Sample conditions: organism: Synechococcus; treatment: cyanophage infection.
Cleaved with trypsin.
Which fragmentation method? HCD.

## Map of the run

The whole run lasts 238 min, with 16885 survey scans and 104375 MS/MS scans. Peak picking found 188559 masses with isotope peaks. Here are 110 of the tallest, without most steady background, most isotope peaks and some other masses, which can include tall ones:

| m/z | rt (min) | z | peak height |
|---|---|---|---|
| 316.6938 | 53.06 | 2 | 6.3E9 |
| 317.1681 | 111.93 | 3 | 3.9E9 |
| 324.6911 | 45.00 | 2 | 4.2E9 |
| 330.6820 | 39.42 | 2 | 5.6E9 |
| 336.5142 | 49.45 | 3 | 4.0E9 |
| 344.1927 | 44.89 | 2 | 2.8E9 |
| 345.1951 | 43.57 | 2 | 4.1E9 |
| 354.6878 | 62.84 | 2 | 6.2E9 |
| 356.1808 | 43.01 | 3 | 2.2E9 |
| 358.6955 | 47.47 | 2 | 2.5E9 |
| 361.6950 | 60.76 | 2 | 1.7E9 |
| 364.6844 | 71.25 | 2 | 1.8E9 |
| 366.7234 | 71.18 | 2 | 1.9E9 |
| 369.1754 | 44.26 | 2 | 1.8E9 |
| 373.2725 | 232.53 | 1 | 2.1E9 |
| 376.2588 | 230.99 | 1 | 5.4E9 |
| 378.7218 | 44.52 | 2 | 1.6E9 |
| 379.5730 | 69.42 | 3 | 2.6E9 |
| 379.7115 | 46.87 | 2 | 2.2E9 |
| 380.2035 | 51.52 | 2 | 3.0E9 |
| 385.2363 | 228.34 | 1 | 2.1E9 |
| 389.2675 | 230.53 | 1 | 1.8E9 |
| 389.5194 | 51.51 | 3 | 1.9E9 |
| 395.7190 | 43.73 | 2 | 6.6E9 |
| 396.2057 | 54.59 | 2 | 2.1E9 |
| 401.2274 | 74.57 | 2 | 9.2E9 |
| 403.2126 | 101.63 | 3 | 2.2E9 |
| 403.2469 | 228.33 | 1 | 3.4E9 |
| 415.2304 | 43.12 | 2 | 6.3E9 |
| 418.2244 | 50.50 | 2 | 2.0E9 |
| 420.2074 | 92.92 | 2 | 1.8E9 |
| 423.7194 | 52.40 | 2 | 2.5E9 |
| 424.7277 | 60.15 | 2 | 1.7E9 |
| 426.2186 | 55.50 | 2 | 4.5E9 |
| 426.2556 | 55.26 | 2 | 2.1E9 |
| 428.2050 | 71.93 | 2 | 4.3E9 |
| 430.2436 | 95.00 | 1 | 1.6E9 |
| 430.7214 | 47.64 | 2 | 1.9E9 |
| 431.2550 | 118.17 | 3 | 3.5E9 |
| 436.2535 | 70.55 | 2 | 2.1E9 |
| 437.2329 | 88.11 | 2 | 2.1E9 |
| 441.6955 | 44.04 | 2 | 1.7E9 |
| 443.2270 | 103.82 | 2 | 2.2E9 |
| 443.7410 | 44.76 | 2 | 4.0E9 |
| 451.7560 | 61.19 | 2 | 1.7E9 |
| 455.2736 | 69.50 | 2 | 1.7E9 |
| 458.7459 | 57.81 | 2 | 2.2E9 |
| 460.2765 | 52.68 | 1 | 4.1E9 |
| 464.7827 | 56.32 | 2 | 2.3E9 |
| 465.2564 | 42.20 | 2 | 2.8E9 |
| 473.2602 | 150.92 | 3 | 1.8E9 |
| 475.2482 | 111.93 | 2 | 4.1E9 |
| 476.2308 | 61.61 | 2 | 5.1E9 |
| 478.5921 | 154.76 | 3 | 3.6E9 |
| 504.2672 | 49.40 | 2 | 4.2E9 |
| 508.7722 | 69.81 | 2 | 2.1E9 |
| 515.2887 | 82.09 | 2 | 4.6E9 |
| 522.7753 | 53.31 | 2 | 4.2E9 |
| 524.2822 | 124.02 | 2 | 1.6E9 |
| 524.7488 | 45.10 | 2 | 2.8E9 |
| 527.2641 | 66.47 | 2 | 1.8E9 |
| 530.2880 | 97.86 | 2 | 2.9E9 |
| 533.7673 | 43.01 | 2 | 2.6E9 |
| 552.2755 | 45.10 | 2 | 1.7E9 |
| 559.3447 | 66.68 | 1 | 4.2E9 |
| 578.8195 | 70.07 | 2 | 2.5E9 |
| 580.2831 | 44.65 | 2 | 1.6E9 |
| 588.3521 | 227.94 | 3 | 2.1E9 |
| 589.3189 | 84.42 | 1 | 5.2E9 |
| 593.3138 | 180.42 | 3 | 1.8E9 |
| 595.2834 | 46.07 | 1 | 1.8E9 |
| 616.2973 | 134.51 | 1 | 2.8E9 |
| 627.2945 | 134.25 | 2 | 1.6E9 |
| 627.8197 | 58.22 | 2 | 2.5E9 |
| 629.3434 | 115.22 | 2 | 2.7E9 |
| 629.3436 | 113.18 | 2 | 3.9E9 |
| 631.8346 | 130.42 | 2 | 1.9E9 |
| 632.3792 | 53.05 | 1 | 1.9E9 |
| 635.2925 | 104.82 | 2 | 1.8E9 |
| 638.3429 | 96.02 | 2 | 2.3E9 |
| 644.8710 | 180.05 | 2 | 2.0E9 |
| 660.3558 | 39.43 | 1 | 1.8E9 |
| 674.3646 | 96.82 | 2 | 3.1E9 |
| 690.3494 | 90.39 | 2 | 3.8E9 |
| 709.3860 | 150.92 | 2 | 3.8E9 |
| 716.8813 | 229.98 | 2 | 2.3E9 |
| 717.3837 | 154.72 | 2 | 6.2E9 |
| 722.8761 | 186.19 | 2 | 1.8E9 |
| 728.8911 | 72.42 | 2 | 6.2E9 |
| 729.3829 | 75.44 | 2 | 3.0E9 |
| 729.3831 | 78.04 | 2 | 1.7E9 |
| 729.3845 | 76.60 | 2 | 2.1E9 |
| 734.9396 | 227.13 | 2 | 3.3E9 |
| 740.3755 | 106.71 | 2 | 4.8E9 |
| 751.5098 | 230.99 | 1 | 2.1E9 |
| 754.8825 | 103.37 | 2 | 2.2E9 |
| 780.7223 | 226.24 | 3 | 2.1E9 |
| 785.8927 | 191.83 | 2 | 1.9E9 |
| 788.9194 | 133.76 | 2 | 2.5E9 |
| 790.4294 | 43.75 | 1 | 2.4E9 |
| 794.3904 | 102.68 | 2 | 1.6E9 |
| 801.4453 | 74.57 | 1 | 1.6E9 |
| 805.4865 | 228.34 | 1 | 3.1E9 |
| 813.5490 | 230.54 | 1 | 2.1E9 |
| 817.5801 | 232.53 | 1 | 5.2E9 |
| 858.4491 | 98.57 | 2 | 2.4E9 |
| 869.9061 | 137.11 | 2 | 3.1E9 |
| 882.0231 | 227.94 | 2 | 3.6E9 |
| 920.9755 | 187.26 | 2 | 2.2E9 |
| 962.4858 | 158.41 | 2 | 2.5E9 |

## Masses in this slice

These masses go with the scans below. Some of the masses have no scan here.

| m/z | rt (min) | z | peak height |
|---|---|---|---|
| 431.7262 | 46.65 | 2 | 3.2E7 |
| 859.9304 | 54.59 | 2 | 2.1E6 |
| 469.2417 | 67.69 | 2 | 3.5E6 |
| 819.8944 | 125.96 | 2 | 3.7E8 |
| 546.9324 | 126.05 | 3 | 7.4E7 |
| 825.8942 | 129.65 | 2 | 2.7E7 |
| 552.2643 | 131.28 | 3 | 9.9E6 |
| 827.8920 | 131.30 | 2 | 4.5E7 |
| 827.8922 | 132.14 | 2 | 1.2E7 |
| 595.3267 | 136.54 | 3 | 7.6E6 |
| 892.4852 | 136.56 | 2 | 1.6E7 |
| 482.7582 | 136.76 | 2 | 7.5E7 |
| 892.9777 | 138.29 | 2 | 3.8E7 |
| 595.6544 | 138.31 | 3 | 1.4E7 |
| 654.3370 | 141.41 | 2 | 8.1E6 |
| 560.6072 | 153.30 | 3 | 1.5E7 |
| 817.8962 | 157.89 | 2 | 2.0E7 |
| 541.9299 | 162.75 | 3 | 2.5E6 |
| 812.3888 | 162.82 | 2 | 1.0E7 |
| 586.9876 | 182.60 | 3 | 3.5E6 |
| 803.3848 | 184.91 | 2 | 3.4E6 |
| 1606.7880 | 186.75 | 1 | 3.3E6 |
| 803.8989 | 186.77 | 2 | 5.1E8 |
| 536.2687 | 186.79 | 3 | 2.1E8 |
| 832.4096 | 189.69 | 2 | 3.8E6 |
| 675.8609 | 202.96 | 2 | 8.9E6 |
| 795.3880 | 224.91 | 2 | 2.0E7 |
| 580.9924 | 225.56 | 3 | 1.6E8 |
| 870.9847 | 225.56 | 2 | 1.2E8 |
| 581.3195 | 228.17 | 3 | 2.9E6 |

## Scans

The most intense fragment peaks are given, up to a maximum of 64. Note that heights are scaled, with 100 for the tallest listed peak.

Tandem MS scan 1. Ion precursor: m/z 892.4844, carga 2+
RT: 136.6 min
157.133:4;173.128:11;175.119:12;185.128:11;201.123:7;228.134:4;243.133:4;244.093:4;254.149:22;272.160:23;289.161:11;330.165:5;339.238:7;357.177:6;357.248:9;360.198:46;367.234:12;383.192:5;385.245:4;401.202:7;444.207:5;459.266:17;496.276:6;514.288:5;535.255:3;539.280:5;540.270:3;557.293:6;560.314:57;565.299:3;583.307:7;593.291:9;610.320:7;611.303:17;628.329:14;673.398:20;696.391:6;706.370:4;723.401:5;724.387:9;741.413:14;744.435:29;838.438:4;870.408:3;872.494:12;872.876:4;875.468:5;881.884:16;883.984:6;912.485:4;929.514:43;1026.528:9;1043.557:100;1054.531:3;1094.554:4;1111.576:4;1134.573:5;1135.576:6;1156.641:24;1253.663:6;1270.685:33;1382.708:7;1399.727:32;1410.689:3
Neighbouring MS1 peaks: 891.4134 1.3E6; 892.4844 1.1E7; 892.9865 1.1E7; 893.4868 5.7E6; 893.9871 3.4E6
Best hit: LASIENINGQAITVANR
Probability: 0.99
Also possible: -
Assignments: {"a2": 157.133, "SI-CO internal": 173.128, "y1": 175.119, "b2": 185.128, "SI internal": 201.123, "NI internal": 228.134, "IE internal": 243.133, "EN internal": 244.093, "b3-H2O": 254.149, "b3": 272.160, "y2": 289.161, "SIE internal": 330.165, "IEN internal": 357.177, "a4": 357.248, "y3": 360.198, "b4-H2O": 367.234, "b4": 385.245, "ASIE internal": 401.202, "SIEN internal": 444.207, "y4": 459.266, "b5-H2O": 496.276, "b5": 514.288, "y5": 560.314, "b6-H2O": 610.320, "b6-NH3": 611.303, "b6": 628.329, "y6": 673.398, "b7-H2O": 723.401, "b7-NH3": 724.387, "b7": 741.413, "y7": 744.435, "y8": 872.494, "b9": 912.485, "y9": 929.514, "y10-NH3": 1026.528, "y10": 1043.557, "b11-NH3": 1094.554, "b11": 1111.576, "y11": 1156.641, "y12-NH3": 1253.663, "y12": 1270.685, "y13-NH3": 1382.708, "y13": 1399.727}

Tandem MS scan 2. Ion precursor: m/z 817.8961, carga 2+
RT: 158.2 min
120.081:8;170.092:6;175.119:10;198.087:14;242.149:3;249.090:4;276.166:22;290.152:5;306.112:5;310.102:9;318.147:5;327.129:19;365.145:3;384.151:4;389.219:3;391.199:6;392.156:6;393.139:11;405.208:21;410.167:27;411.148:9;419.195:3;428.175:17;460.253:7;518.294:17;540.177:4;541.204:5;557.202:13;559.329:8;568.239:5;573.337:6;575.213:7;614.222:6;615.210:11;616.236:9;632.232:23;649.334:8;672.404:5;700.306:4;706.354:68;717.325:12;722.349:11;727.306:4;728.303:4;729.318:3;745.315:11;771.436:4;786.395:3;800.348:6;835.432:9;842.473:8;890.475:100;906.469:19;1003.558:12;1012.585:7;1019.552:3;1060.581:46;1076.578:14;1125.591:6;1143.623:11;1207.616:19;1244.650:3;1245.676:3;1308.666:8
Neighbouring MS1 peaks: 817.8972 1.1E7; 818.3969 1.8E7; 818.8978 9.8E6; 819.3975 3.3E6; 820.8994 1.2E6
Best hit: ANET[Formyl]MGIALGMIETR
Probability: 0.40
Also possible: [Formyl]-ANETMGIALGMIETR 0.40
Assignments (first sequence): {"y1": 175.119, "GIA internal": 242.149, "y2": 276.166, "y3": 405.208, "y4": 518.294, "b5-H2O": 557.202, "b5": 575.213, "b6-H2O": 614.222, "b6-NH3": 615.210, "b6": 632.232, "y5": 649.334, "y6": 706.354, "a7": 717.325, "b7-H2O": 727.306, "b7": 745.315, "y8": 890.475, "y9": 1003.558, "y10": 1060.581}

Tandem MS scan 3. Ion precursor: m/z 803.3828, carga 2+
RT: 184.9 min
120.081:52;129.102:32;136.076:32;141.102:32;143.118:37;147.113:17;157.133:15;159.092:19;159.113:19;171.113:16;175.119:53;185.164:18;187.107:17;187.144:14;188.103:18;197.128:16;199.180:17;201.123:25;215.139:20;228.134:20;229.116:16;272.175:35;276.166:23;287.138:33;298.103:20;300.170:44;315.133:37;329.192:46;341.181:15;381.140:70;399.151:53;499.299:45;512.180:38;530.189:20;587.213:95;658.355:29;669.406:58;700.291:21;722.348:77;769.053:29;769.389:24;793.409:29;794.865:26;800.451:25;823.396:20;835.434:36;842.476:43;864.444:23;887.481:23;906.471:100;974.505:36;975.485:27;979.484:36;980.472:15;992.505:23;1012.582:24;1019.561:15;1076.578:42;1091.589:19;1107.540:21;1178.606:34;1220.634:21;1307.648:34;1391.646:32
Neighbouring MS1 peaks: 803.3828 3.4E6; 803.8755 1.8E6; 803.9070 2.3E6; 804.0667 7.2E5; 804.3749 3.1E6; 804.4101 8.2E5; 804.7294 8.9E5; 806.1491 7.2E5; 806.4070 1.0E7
Best hit: AN[Ammonia-loss]ETMGIALGM[Oxidation]IETR
Probability: 0.70
Also possible: -
Assignments: {"y1": 175.119, "y2": 276.166, "b3": 298.103, "b4-H2O": 381.140, "b4": 399.151, "b5-H2O": 512.180, "b5": 530.189, "b6": 587.213, "y6-CH4SO": 658.355, "b7": 700.291, "y6": 722.348, "precursor-NH3²⁺": 794.865, "y7": 835.434, "y8-CH4SO": 842.476, "y8": 906.471, "y10-CH4SO": 1012.582, "y9": 1019.561, "y10": 1076.578}

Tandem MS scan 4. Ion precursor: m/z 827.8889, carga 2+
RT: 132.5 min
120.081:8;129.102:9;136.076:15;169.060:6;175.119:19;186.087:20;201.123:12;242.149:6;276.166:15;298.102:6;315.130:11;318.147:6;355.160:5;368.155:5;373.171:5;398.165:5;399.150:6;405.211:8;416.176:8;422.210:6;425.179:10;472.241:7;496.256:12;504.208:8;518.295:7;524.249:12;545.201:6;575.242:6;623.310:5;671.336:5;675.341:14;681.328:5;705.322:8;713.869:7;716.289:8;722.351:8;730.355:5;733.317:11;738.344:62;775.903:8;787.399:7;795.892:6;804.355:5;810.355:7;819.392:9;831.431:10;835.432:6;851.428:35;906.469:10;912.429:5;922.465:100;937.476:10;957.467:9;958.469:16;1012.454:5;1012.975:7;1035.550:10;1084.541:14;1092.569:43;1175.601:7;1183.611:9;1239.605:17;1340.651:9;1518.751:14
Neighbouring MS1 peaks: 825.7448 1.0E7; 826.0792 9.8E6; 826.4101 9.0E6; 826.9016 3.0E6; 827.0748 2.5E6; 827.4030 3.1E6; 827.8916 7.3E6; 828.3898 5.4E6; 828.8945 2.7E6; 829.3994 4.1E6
Best hit: ANETM[Oxidation]GIALGM[Dioxidation]IETR
Probability: 0.90
Also possible: -
Assignments: {"b2-NH3": 169.060, "y1": 175.119, "b2": 186.087, "GIA internal": 242.149, "y2": 276.166, "b3-NH3": 298.102, "b3": 315.130, "M[Oxidation]GI internal": 318.147, "b4-H2O": 398.165, "b4-NH3": 399.150, "y3": 405.211, "b4": 416.176, "y4": 518.295, "b5-H2O": 545.201, "y5": 681.328, "a7": 705.322, "b7-NH3": 716.289, "b7": 733.317, "y6": 738.344, "precursor-CH4SO²⁺": 795.892, "b8": 804.355, "y7": 851.428, "y8": 922.465, "y9": 1035.550, "y10": 1092.569, "y11-CH4SO": 1175.601, "y11": 1239.605, "y12": 1340.651}

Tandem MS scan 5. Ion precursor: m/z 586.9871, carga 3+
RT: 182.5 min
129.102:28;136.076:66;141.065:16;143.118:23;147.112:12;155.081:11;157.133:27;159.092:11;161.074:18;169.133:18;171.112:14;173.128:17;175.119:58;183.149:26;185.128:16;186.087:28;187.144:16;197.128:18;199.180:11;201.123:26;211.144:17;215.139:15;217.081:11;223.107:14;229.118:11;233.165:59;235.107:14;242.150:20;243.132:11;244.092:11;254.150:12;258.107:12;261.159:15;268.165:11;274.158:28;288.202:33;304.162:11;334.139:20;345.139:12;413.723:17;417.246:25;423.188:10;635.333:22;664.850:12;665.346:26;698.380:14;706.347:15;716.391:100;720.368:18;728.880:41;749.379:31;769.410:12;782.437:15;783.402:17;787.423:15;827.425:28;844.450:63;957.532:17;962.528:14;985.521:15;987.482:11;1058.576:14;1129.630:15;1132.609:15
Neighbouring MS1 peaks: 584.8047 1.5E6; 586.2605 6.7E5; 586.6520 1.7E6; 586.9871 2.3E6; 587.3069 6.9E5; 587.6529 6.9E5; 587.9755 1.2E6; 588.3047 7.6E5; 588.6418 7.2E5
Best hit: GGASSLGVATLQEGLELR with an M+1 precursor
Probability: 0.99
Also possible: -
Assignments: {"y1": 175.119, "b3": 186.087, "y2": 288.202, "y7-H2O²⁺": 413.723, "y3": 417.246, "y6-H2O": 698.380, "y6": 716.391, "b10-H2O": 783.402, "y7-NH3": 827.425, "y7": 844.450, "y8": 957.532, "y9": 1058.576, "y10": 1129.630}

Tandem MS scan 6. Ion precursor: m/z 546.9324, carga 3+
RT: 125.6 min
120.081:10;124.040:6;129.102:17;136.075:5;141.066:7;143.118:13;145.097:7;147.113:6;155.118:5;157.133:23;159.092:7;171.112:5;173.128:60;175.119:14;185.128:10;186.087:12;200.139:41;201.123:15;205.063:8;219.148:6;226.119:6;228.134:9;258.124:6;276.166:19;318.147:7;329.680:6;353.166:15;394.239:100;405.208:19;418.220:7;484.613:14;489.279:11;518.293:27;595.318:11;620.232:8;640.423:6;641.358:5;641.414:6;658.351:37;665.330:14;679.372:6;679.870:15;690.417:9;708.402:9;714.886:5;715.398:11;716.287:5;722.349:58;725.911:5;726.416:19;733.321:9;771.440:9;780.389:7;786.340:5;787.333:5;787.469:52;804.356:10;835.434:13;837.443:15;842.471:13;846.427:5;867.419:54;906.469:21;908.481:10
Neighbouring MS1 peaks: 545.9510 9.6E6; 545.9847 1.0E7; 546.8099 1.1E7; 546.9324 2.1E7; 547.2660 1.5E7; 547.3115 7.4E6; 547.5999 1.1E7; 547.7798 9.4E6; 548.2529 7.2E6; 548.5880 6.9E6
Compared with scan 4, this peptide measures about 15.99 Da lighter. The peaks in common include scan 4's b2, b7, b8, y1, y2, y3 and y4. Shifted by that mass: that scan's y5 to 665.330, y6 to 722.349, y7 to 835.434, y8 to 906.469.
Best hit: ANETM[Oxidation]GIALGM[Oxidation]IETR
Probability: 0.99
Also possible: -
Assignments: {"y1": 175.119, "b2": 186.087, "y2": 276.166, "M[Oxidation]GI internal": 318.147, "y6-NH3²⁺": 353.166, "y3": 405.208, "y7²⁺": 418.220, "y4": 518.293, "b6": 620.232, "y6-CH4SO": 658.351, "y5": 665.330, "b7-NH3": 716.287, "y6": 722.349, "b7": 733.321, "y7-CH4SO": 771.440, "b8-H2O": 786.340, "b8-NH3": 787.333, "b8": 804.356, "y7": 835.434, "y8-CH4SO": 842.471, "y8": 906.469}

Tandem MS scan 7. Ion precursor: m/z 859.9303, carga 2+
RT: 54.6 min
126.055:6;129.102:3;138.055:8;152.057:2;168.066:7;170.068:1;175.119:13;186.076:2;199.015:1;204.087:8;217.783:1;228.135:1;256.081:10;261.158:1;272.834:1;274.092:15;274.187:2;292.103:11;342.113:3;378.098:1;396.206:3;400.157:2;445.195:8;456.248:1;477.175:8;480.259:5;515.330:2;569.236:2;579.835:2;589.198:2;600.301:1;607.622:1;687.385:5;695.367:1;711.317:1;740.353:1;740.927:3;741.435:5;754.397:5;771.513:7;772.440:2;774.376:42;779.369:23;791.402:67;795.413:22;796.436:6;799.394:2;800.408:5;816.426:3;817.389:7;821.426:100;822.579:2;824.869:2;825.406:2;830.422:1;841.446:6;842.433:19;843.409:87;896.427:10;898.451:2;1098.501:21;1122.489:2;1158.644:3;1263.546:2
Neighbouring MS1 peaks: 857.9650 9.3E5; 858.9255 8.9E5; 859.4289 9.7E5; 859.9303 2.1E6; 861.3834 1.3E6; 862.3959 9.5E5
Best hit: unassigned

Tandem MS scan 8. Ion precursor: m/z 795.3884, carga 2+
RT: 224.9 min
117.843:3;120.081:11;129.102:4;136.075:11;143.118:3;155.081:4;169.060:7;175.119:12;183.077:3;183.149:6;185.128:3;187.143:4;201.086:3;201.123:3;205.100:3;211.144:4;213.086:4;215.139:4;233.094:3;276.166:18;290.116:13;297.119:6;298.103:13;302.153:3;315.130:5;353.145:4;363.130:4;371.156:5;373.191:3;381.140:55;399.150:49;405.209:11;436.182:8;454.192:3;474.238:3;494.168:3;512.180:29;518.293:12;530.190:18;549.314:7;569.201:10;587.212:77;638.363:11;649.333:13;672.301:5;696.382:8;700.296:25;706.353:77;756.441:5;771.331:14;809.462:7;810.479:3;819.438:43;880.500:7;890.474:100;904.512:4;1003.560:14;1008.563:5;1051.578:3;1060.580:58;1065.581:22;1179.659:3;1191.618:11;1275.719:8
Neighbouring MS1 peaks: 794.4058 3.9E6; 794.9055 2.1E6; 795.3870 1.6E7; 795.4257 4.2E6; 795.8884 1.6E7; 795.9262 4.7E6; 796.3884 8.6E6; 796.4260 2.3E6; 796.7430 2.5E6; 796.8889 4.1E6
Against scan 6, the neutral mass is about 49.01 Da lighter. Recurring here: scan 6's y1, y2, y3 and y4.
Best hit: AN[Ammonia-loss]ETMGIALGMIETR
Probability: 0.65
Also possible: -
Assignments: {"b2": 169.060, "y1": 175.119, "IA internal": 185.128, "TM-CO internal": 205.100, "TM internal": 233.094, "y2": 276.166, "TMG internal": 290.116, "b3": 298.103, "MGI internal": 302.153, "a4": 371.156, "MGIA internal": 373.191, "b4-H2O": 381.140, "b4": 399.150, "y3": 405.209, "b5-H2O": 512.180, "y4": 518.293, "b5": 530.190, "b6-H2O": 569.201, "b6": 587.212, "y5": 649.333, "a7": 672.301, "b7": 700.296, "y6": 706.353, "b8": 771.331, "y7": 819.438, "y8": 890.474, "y9": 1003.560, "y10": 1060.580, "y11": 1191.618}

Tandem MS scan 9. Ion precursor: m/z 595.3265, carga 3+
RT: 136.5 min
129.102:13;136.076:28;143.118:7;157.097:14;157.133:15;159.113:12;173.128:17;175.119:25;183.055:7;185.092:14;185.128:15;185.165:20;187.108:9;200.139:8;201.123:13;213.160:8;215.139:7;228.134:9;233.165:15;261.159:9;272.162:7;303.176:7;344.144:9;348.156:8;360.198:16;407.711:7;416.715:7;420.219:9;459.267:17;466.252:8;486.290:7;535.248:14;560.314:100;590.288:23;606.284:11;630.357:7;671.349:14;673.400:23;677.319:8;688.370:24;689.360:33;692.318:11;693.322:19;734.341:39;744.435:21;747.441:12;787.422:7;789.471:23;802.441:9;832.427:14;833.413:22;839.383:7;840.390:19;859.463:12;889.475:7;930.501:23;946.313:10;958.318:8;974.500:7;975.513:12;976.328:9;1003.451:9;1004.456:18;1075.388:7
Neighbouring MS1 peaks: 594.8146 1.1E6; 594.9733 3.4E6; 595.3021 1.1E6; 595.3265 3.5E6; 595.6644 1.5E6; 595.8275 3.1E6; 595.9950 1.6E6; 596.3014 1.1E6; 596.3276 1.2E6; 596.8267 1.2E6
Same neutral mass as scan 1, in a different charge state and at about the same time. Recurring here: that scan's b2, b3, y1, y3, y4, y5, y6 and y7.
Best hit: LASIENINGQAITVANR
Probability: 0.99
Also possible: -
Assignments: {"a2": 157.133, "y1": 175.119, "b2": 185.128, "b3": 272.162, "y3": 360.198, "y4": 459.267, "y5": 560.314, "y6": 673.400, "y7": 744.435}
Probable co-eluting peptide: LFAGLVGASEAR/2 at m/z 595.83, with b2 261.159, y6 590.288, y7 689.360, y8 802.441, y9 859.463, y10 930.501

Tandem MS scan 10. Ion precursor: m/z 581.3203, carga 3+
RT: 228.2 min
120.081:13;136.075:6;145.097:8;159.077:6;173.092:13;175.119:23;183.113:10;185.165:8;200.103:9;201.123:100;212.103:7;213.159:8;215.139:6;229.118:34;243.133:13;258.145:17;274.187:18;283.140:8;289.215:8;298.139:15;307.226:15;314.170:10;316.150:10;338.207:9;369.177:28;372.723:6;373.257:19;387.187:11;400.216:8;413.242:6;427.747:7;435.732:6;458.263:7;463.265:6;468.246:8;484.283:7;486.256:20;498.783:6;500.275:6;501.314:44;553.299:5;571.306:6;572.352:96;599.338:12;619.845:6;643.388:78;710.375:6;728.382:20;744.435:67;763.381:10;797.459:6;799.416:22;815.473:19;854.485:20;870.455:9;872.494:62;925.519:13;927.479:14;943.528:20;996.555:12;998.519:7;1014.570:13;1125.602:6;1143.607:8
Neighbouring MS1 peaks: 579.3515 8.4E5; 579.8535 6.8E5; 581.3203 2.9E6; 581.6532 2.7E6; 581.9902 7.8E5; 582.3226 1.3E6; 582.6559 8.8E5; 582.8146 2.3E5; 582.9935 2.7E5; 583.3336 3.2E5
Best hit: N[Deamidated]LSAVLEAAGATAAQVVR
Probability: 0.99
Also possible: -
Assignments: {"AT-CO internal": 145.097, "SA internal": 159.077, "AT internal": 173.092, "y1": 175.119, "VL-CO internal": 185.165, "AQ internal": 200.103, "a2": 201.123, "VL internal": 213.159, "LE-CO internal": 215.139, "b2": 229.118, "LE internal": 243.133, "SAV internal": 258.145, "y2": 274.187, "b3-H2O": 298.139, "LEA internal": 314.170, "b3": 316.150, "b4-H2O": 369.177, "y7²⁺": 372.723, "y3": 373.257, "b4": 387.187, "AVLE internal": 413.242, "y9-H2O²⁺": 427.747, "a5": 458.263, "y10-H2O²⁺": 463.265, "b5-H2O": 468.246, "y4-NH3": 484.283, "b5": 486.256, "y11-H2O²⁺": 498.783, "y4": 501.314, "y5": 572.352, "b6": 599.338, "y13-H2O²⁺": 619.845, "y6": 643.388, "b7-H2O": 710.375, "b7": 728.382, "y7": 744.435, "y8-H2O": 797.459, "b8": 799.416, "y8": 815.473, "y9-H2O": 854.485, "b9": 870.455, "y9": 872.494, "y10-H2O": 925.519, "b10": 927.479, "y10": 943.528, "y11-H2O": 996.555, "b11": 998.519, "y11": 1014.570, "y12-H2O": 1125.602, "y12": 1143.607}

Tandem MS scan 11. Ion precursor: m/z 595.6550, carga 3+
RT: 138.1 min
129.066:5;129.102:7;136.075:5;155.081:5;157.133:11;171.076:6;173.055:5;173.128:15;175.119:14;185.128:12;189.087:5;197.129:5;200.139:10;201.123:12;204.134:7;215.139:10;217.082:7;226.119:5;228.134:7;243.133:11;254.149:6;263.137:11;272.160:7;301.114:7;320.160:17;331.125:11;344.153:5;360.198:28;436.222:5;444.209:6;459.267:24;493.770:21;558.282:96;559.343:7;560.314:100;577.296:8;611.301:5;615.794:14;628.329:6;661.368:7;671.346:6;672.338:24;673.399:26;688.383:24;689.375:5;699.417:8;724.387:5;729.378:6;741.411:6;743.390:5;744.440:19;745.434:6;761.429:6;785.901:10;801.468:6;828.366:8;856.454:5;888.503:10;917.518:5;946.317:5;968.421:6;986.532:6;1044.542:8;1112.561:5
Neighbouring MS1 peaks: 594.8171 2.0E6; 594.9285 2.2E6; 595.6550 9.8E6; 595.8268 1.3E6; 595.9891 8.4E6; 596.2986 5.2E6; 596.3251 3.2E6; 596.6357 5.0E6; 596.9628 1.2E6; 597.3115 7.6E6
Compared with scan 9, the neutral mass is about 0.99 Da heavier. Shared peaks include scan 9's b2, b3, y1, y3, y4, y5, y6 and y7.
Best hit: LASIENIN[Deamidated]GQAITVANR
Probability: 0.90
Also possible: LASIENINGQ[Deamidated]AITVANR 0.05
Assignments (first sequence): {"a2": 157.133, "y1": 175.119, "b2": 185.128, "b3-H2O": 254.149, "b3": 272.160, "N[Deamidated]GQ internal": 301.114, "y3": 360.198, "SIEN internal": 444.209, "y4": 459.267, "y5": 560.314, "b6-NH3": 611.301, "b6": 628.329, "y6": 673.399, "b7-NH3": 724.387, "b7": 741.411, "y7": 744.440, "y10": 1044.542, "b11": 1112.561}

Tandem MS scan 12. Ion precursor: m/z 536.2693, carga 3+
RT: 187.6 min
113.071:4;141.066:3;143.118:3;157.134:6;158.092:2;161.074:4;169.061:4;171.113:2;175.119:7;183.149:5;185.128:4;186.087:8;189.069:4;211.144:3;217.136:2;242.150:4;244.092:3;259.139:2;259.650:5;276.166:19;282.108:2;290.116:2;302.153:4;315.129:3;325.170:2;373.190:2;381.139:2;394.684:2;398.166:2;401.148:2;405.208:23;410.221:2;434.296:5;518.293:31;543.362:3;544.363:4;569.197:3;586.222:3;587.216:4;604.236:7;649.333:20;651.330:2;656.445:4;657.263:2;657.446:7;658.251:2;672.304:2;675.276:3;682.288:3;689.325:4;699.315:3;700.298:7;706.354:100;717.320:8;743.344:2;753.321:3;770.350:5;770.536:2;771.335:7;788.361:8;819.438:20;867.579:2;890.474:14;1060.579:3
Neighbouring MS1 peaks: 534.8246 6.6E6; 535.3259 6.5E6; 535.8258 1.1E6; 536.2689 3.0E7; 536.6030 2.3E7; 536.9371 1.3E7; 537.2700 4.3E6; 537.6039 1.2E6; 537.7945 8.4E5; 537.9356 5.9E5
Relative to scan 6, the neutral mass is about 31.99 Da lighter. Shared peaks include scan 6's b2, y1, y2, y3 and y4.
Best hit: ANETMGIALGMIETR
Probability: 0.99
Also possible: -
Assignments: {"GI-CO internal": 143.118, "IA-CO internal": 157.134, "a2": 158.092, "MG-CO internal": 161.074, "b2-NH3": 169.061, "GI internal": 171.113, "y1": 175.119, "IA internal": 185.128, "b2": 186.087, "MG internal": 189.069, "GIA internal": 242.150, "NE internal": 244.092, "y2-NH3": 259.139, "y4²⁺": 259.650, "y2": 276.166, "TMG internal": 290.116, "MGI internal": 302.153, "b3": 315.129, "y5²⁺": 325.170, "MGIA internal": 373.190, "b4-H2O": 398.166, "y3": 405.208, "y7²⁺": 410.221, "y4": 518.293, "b6-NH3": 587.216, "b6": 604.236, "y5": 649.333, "y6-NH3": 689.325, "b7-H2O": 699.315, "b7-NH3": 700.298, "y6": 706.354, "b7": 717.320, "b8-H2O": 770.350, "b8-NH3": 771.335, "b8": 788.361, "y7": 819.438, "y8": 890.474, "y10": 1060.579}

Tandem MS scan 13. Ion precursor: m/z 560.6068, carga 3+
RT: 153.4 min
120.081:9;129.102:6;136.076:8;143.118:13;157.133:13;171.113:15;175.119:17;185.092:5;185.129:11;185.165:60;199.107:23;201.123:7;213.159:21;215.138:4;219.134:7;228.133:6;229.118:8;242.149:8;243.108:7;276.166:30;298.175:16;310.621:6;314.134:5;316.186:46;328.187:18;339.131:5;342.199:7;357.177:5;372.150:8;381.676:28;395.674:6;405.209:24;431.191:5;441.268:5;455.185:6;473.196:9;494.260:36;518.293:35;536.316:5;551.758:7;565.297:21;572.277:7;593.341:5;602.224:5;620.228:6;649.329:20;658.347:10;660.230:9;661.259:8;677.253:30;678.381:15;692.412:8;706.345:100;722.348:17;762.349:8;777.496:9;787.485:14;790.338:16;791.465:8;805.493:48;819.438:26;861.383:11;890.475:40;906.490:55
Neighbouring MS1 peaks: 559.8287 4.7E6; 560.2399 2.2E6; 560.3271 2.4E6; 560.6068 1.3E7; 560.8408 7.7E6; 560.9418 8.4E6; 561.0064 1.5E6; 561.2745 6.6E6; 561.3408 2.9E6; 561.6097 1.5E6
Relative to scan 6, the neutral mass is about 41.02 Da heavier. The peaks in common include that scan's y1, y2, y3 and y4.
Best hit: [Carbamidomethyl]-ANETM[Oxidation]GIALGMIETR
Probability: 0.65
Also possible: -
Assignments: {"y1": 175.119, "GIA internal": 242.149, "b2": 243.108, "y2": 276.166, "b3": 372.150, "y3": 405.209, "b4-H2O": 455.185, "b4": 473.196, "y4": 518.293, "b5-H2O": 602.224, "b5": 620.228, "y5": 649.329, "b6-NH3": 660.230, "b6": 677.253, "b7": 790.338, "y7": 819.438, "b8": 861.383, "y8": 890.475}

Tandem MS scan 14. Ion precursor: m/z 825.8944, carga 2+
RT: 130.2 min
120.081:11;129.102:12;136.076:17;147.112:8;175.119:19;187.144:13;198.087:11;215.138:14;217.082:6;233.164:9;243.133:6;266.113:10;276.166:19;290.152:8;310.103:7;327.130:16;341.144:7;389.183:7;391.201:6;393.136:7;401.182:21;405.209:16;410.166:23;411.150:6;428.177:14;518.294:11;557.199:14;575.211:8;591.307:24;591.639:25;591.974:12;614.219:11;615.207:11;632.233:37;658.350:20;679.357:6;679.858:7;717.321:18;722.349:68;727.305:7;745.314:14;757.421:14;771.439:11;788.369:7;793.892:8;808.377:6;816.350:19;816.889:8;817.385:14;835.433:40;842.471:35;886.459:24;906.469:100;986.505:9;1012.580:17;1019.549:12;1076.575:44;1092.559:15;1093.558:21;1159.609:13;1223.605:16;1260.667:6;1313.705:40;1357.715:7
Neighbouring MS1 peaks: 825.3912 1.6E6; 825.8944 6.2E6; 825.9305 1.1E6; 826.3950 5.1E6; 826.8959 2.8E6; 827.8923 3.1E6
Best hit: [Formyl]-ANETMGIALGM[Oxidation]IETR
Probability: 0.45
Also possible: ANET[Formyl]MGIALGM[Oxidation]IETR 0.35
Assignments (first sequence): {"y1": 175.119, "IE-CO internal": 215.138, "IE internal": 243.133, "y2": 276.166, "ALGM[Oxidation] internal": 389.183, "y3": 405.209, "y4": 518.294, "b5-H2O": 557.199, "b5": 575.211, "b6-H2O": 614.219, "b6-NH3": 615.207, "b6": 632.233, "y6-CH4SO": 658.350, "a7": 717.321, "y6": 722.349, "b7-H2O": 727.305, "b7": 745.314, "y7-CH4SO": 771.439, "precursor-CH4SO²⁺": 793.892, "b8": 816.350, "precursor-H2O²⁺": 816.889, "precursor-NH3²⁺": 817.385, "y7": 835.433, "y8-CH4SO": 842.471, "y8": 906.469, "y10-CH4SO": 1012.580, "y9": 1019.549, "y10": 1076.575}

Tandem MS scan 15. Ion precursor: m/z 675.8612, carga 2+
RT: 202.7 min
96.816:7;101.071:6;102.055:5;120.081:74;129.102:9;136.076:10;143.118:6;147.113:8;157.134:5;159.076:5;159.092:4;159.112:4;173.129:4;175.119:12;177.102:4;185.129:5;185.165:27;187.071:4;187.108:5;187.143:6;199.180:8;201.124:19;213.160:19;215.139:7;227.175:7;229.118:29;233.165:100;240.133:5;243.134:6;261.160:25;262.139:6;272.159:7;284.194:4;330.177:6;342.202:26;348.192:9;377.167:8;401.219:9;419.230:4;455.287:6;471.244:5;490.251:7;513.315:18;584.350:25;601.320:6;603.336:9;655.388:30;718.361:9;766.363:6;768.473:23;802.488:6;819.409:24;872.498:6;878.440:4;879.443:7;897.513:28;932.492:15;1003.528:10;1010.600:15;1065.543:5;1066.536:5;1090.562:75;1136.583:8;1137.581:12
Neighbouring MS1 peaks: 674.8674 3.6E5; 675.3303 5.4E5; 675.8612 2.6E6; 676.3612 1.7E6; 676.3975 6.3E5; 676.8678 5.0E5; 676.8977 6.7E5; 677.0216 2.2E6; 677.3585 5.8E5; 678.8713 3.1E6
Best hit: FISAITDLLDDK
Probability: 0.99
Also possible: -
Assignments: {"F immonium": 120.081, "y1-H2O": 129.102, "y1": 147.113, "AI-CO internal": 157.134, "SA internal": 159.076, "IS-CO internal": 173.129, "AI internal": 185.129, "IT-CO internal": 187.143, "LL-CO internal": 199.180, "IS internal": 201.124, "IT internal": 215.139, "LL internal": 227.175, "DL internal": 229.118, "a2": 233.165, "b2": 261.160, "y2": 262.139, "ISA internal": 272.159, "b3-H2O": 330.177, "DLL internal": 342.202, "b3": 348.192, "y3": 377.167, "b4-H2O": 401.219, "b4": 419.230, "y4": 490.251, "y5": 603.336, "y6": 718.361, "y7": 819.409, "y8": 932.492, "y9": 1003.528, "y10": 1090.562}

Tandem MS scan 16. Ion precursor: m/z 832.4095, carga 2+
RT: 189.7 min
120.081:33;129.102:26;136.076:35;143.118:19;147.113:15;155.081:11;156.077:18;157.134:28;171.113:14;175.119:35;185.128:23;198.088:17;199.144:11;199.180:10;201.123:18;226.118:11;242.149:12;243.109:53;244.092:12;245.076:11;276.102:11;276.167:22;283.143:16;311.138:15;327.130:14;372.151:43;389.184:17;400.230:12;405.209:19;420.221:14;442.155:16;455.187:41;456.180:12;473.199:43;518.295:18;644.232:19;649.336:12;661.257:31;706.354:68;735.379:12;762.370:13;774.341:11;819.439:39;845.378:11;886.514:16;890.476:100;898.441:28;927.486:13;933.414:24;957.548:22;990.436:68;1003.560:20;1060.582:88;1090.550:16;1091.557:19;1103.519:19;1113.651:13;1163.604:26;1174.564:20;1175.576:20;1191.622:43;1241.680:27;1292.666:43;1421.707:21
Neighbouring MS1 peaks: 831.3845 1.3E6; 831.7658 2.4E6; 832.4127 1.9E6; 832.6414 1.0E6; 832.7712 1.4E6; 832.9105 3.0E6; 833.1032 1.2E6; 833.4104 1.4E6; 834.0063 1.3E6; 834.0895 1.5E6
Relative to scan 12, the neutral mass is about 57.02 Da heavier. The peaks in common include that scan's y2, y3, y4, y5, y6, y7, y8 and y10. Shifted by that mass: scan 12's b2 to 243.109, b3 to 372.151, b6 to 661.257, b7 to 774.341, b8 to 845.378.
Best hit: [Carbamidomethyl]-ANETMGIALGMIETR
Probability: 0.75
Also possible: -
Assignments: {"GI-CO internal": 143.118, "IA-CO internal": 157.134, "GI internal": 171.113, "y1": 175.119, "IA internal": 185.128, "GIA internal": 242.149, "b2": 243.109, "NE internal": 244.092, "y2": 276.167, "b3": 372.151, "y3": 405.209, "b4-H2O": 455.187, "b4": 473.199, "y4": 518.295, "b6-NH3": 644.232, "y5": 649.336, "b6": 661.257, "y6": 706.354, "b7": 774.341, "y7": 819.439, "b8": 845.378, "y8": 890.476, "y9": 1003.560, "y10": 1060.582, "y11": 1191.622, "y12": 1292.666, "y13": 1421.707}

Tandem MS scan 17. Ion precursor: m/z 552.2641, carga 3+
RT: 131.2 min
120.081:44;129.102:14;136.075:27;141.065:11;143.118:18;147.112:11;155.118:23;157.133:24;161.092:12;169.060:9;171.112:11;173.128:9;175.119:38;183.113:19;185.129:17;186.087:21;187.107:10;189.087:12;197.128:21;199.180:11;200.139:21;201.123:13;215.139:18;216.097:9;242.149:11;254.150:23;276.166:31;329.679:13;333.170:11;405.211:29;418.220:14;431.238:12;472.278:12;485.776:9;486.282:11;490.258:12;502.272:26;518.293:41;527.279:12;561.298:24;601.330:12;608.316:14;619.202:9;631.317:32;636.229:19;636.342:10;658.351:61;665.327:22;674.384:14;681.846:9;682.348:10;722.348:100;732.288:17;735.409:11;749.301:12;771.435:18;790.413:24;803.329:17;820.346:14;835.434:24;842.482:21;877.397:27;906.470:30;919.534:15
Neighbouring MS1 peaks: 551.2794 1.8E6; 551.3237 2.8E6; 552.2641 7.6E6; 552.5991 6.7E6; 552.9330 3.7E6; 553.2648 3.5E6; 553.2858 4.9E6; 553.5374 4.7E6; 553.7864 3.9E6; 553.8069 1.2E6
Same neutral mass as scan 4, at another charge. A modification may sit on another residue here, which would move the fragments between the two sites. Shared peaks include scan 4's b2, y1, y2, y3 and y4.
Best hit: ANETM[Dioxidation]GIALGM[Oxidation]IETR
Probability: 0.85
Also possible: -
Assignments: {"b2-NH3": 169.060, "y1": 175.119, "b2": 186.087, "GIA internal": 242.149, "y2": 276.166, "y5²⁺": 333.170, "y3": 405.211, "y7²⁺": 418.220, "y4": 518.293, "y5-CH4SO": 601.330, "b6-NH3": 619.202, "b6": 636.229, "y6-CH4SO": 658.351, "y5": 665.327, "y6": 722.348, "b7-NH3": 732.288, "y7-CH4SO": 771.435, "b8-NH3": 803.329, "b8": 820.346, "y7": 835.434, "y8": 906.470}

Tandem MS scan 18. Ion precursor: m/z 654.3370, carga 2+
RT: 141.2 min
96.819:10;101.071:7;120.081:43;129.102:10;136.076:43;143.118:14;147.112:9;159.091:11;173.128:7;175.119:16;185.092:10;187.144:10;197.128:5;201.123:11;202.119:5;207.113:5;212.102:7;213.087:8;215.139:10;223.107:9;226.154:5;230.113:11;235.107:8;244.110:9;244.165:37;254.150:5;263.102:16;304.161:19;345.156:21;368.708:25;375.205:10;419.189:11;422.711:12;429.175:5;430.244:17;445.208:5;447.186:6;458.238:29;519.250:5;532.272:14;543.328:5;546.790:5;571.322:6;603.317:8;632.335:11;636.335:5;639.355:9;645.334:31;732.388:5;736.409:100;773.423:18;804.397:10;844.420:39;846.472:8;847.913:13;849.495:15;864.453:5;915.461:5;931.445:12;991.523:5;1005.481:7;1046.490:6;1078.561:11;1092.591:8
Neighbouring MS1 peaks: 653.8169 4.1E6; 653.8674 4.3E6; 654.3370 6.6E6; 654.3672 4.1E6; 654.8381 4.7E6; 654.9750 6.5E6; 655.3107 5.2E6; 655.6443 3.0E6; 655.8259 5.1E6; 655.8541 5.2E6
Best hit: QTSFAGIEVMPK
Probability: 0.99
Also possible: -
Assignments: {"a1": 101.071, "F immonium": 120.081, "y1-H2O": 129.102, "y1": 147.112, "a2": 202.119, "b2-H2O": 212.102, "b2-NH3": 213.087, "y2-H2O": 226.154, "b2": 230.113, "y2": 244.165, "y3": 375.205, "b4-NH3": 447.186, "y5": 603.317, "precursor-H2O²⁺": 645.334, "y7": 773.423, "b9-H2O": 915.461, "y9": 991.523, "b10-H2O": 1046.490, "y10": 1078.561}

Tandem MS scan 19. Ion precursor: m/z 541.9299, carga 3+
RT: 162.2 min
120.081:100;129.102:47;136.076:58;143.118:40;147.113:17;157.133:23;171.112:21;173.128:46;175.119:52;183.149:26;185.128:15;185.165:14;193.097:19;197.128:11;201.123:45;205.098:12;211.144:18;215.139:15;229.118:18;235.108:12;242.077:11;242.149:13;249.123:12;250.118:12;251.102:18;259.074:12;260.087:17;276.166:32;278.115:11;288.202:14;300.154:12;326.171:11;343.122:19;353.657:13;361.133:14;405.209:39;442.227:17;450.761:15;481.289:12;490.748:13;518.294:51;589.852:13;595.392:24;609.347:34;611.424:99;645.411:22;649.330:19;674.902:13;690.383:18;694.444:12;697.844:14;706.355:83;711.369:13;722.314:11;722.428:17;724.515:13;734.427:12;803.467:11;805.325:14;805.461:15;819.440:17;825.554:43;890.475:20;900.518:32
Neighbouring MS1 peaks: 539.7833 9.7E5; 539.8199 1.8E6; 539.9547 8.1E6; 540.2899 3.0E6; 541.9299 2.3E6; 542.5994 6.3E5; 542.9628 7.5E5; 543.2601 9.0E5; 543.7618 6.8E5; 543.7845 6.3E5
Against scan 6, the neutral mass is about 15.01 Da lighter. Recurring here: scan 6's y1, y2, y3 and y4.
Best hit: AN[Deamidated]ETM[Oxidation]GIALGMIETR
Probability: 0.95
Also possible: -
Assignments: {"y1": 175.119, "GIA internal": 242.149, "y2": 276.166, "y3": 405.209, "y4": 518.294, "y5": 649.330, "y6": 706.355, "y7": 819.440, "y8": 890.475}

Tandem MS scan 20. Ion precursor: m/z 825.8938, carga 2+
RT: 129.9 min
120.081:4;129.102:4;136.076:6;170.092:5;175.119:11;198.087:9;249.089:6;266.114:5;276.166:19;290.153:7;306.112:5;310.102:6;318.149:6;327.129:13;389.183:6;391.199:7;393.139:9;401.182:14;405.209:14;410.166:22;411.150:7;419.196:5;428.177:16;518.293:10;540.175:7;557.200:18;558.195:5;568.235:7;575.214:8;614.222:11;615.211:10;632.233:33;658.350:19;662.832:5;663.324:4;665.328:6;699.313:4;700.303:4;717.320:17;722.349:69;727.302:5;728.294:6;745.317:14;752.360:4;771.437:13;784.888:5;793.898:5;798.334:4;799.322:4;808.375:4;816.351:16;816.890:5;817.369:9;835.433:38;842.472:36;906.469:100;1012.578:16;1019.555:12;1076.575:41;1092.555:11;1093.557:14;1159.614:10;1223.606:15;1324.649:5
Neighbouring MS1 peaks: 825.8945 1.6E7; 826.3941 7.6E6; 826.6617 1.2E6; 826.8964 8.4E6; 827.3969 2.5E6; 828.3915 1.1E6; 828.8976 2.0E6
Against scan 6, this peptide measures about 12.00 Da heavier. Shared peaks include scan 6's y1, y2, y3, y4, y5, y6, y7 and y8. Shifted by that mass: scan 6's b6 to 632.233, b7 to 745.317, b8 to 816.351.
Best hit: ANET[Formyl]MGIALGM[Oxidation]IETR
Probability: 0.55
Also possible: [Formyl]-ANETMGIALGM[Oxidation]IETR 0.10
Assignments (first sequence): {"y1": 175.119, "y2": 276.166, "LGM[Oxidation] internal": 318.149, "ALGM[Oxidation] internal": 389.183, "y3": 405.209, "y4": 518.293, "b5-H2O": 557.200, "b5": 575.214, "b6-H2O": 614.222, "b6-NH3": 615.211, "b6": 632.233, "y6-CH4SO": 658.350, "y5": 665.328, "a7": 717.320, "y6": 722.349, "b7-H2O": 727.302, "b7-NH3": 728.294, "b7": 745.317, "y7-CH4SO": 771.437, "precursor-CH4SO²⁺": 793.898, "b8-NH3": 799.322, "b8": 816.351, "precursor-H2O²⁺": 816.890, "y7": 835.433, "y8-CH4SO": 842.472, "y8": 906.469, "y10-CH4SO": 1012.578, "y9": 1019.555, "y10": 1076.575}

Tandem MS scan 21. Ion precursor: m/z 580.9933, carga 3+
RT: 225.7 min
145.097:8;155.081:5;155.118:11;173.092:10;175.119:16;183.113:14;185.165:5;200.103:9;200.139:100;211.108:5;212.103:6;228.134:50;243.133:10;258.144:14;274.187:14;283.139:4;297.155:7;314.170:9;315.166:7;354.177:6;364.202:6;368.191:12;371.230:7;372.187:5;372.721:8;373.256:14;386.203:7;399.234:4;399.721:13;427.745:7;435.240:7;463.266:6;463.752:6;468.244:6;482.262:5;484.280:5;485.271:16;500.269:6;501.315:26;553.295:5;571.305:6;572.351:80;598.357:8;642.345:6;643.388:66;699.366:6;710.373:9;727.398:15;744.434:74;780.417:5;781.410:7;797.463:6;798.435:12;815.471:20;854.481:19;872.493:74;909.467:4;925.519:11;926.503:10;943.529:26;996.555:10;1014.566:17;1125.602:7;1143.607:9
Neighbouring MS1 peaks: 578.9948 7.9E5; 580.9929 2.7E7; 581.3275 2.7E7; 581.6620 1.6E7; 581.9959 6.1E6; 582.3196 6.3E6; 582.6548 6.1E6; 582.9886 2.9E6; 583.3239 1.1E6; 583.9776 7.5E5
Compared with scan 10, the neutral mass is about 0.98 Da lighter. Shared peaks include scan 10's y6, y7, y7²⁺, y8, y9, y10, y11 and y12. Shifted by that mass: that scan's b2 to 228.134, b3 to 315.166, b4 to 386.203, b5 to 485.271, b6 to 598.357.
Best hit: NLSAVLEAAGATAAQVVR
Probability: 0.99
Also possible: -
Assignments: {"AT-CO internal": 145.097, "AT-H2O internal": 155.081, "AT internal": 173.092, "y1": 175.119, "AQ internal": 200.103, "a2": 200.139, "b2-NH3": 211.108, "b2": 228.134, "LE internal": 243.133, "SAV internal": 258.144, "y2": 274.187, "b3-H2O": 297.155, "LEA internal": 314.170, "b3": 315.166, "b4-H2O": 368.191, "LSAV internal": 371.230, "TAAQ internal": 372.187, "y7²⁺": 372.721, "y3": 373.256, "b4": 386.203, "y8-H2O²⁺": 399.234, "y9-H2O²⁺": 427.745, "y10-H2O²⁺": 463.266, "y10-NH3²⁺": 463.752, "b5-NH3": 468.244, "b5": 485.271, "y4": 501.315, "y5": 572.351, "b6": 598.357, "y6": 643.388, "b7-NH3": 710.373, "b7": 727.398, "y7": 744.434, "b8-H2O": 780.417, "b8-NH3": 781.410, "y8-H2O": 797.463, "b8": 798.435, "y8": 815.471, "y9-H2O": 854.481, "y9": 872.493, "b10-NH3": 909.467, "y10-H2O": 925.519, "y10": 943.529, "y11-H2O": 996.555, "y11": 1014.566, "y12-H2O": 1125.602, "y12": 1143.607}

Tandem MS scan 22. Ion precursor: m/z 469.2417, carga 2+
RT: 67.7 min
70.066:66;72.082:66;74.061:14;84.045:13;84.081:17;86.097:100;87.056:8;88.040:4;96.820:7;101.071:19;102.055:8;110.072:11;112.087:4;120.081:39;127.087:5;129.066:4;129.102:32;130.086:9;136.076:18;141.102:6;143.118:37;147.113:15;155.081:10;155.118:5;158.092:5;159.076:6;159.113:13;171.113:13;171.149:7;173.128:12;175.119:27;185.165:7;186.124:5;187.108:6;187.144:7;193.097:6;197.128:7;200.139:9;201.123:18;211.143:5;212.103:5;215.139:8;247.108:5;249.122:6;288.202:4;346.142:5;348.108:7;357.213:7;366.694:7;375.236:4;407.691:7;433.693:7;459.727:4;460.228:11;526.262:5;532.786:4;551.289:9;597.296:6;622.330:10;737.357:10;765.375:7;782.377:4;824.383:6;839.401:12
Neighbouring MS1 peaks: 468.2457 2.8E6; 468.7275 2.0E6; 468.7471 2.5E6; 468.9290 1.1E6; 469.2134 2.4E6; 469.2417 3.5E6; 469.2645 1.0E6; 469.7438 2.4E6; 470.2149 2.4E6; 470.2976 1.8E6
Best hit: LSDAFQTR
Probability: 0.80
Also possible: -
Assignments: {"T immonium": 74.061, "Q-NH3 immonium": 84.045, "L/I immonium": 86.097, "D immonium": 88.040, "Q immonium": 101.071, "R-NH3 immonium": 112.087, "F immonium": 120.081, "y1-NH3": 158.092, "a2": 173.128, "y1": 175.119, "b2": 201.123, "y4": 551.289, "y5": 622.330, "y6": 737.357, "y7": 824.383}

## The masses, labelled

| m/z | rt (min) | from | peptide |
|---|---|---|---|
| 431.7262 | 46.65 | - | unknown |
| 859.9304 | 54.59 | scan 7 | unknown |
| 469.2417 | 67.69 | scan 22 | LSDAFQTR (uncertain) |
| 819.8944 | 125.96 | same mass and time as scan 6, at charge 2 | ANETM[Oxidation]GIALGM[Oxidation]IETR |
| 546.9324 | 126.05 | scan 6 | ANETM[Oxidation]GIALGM[Oxidation]IETR |
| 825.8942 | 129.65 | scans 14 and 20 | ANET[Formyl]MGIALGM[Oxidation]IETR (uncertain) |
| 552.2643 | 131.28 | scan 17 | ANETM[Dioxidation]GIALGM[Oxidation]IETR |
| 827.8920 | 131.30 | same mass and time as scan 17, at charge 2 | ANETM[Dioxidation]GIALGM[Oxidation]IETR |
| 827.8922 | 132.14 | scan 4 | ANETM[Oxidation]GIALGM[Dioxidation]IETR |
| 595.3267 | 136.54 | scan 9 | LASIENINGQAITVANR |
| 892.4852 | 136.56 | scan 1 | LASIENINGQAITVANR |
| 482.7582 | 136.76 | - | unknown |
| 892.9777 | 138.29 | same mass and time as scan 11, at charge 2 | LASIENIN[Deamidated]GQAITVANR (site uncertain) |
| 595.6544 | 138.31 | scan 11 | LASIENIN[Deamidated]GQAITVANR (site uncertain) |
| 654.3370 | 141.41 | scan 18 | QTSFAGIEVMPK |
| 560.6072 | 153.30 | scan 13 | [Carbamidomethyl]-ANETM[Oxidation]GIALGMIETR (uncertain) |
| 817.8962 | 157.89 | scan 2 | ANET[Formyl]MGIALGMIETR (only a guess) |
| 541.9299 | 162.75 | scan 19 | AN[Deamidated]ETM[Oxidation]GIALGMIETR |
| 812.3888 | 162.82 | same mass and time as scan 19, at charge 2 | AN[Deamidated]ETM[Oxidation]GIALGMIETR |
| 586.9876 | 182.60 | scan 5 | GGASSLGVATLQEGLELR with an M+1 precursor |
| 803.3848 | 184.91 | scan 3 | AN[Ammonia-loss]ETMGIALGM[Oxidation]IETR (uncertain) |
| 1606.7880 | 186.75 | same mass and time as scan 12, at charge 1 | ANETMGIALGMIETR |
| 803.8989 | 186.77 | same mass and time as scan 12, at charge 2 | ANETMGIALGMIETR |
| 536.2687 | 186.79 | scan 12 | ANETMGIALGMIETR |
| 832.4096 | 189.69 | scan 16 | [Carbamidomethyl]-ANETMGIALGMIETR (uncertain) |
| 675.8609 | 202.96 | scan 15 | FISAITDLLDDK |
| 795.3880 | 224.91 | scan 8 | AN[Ammonia-loss]ETMGIALGMIETR (uncertain) |
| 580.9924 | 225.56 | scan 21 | NLSAVLEAAGATAAQVVR |
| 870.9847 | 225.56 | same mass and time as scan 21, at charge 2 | NLSAVLEAAGATAAQVVR |
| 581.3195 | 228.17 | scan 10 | N[Deamidated]LSAVLEAAGATAAQVVR |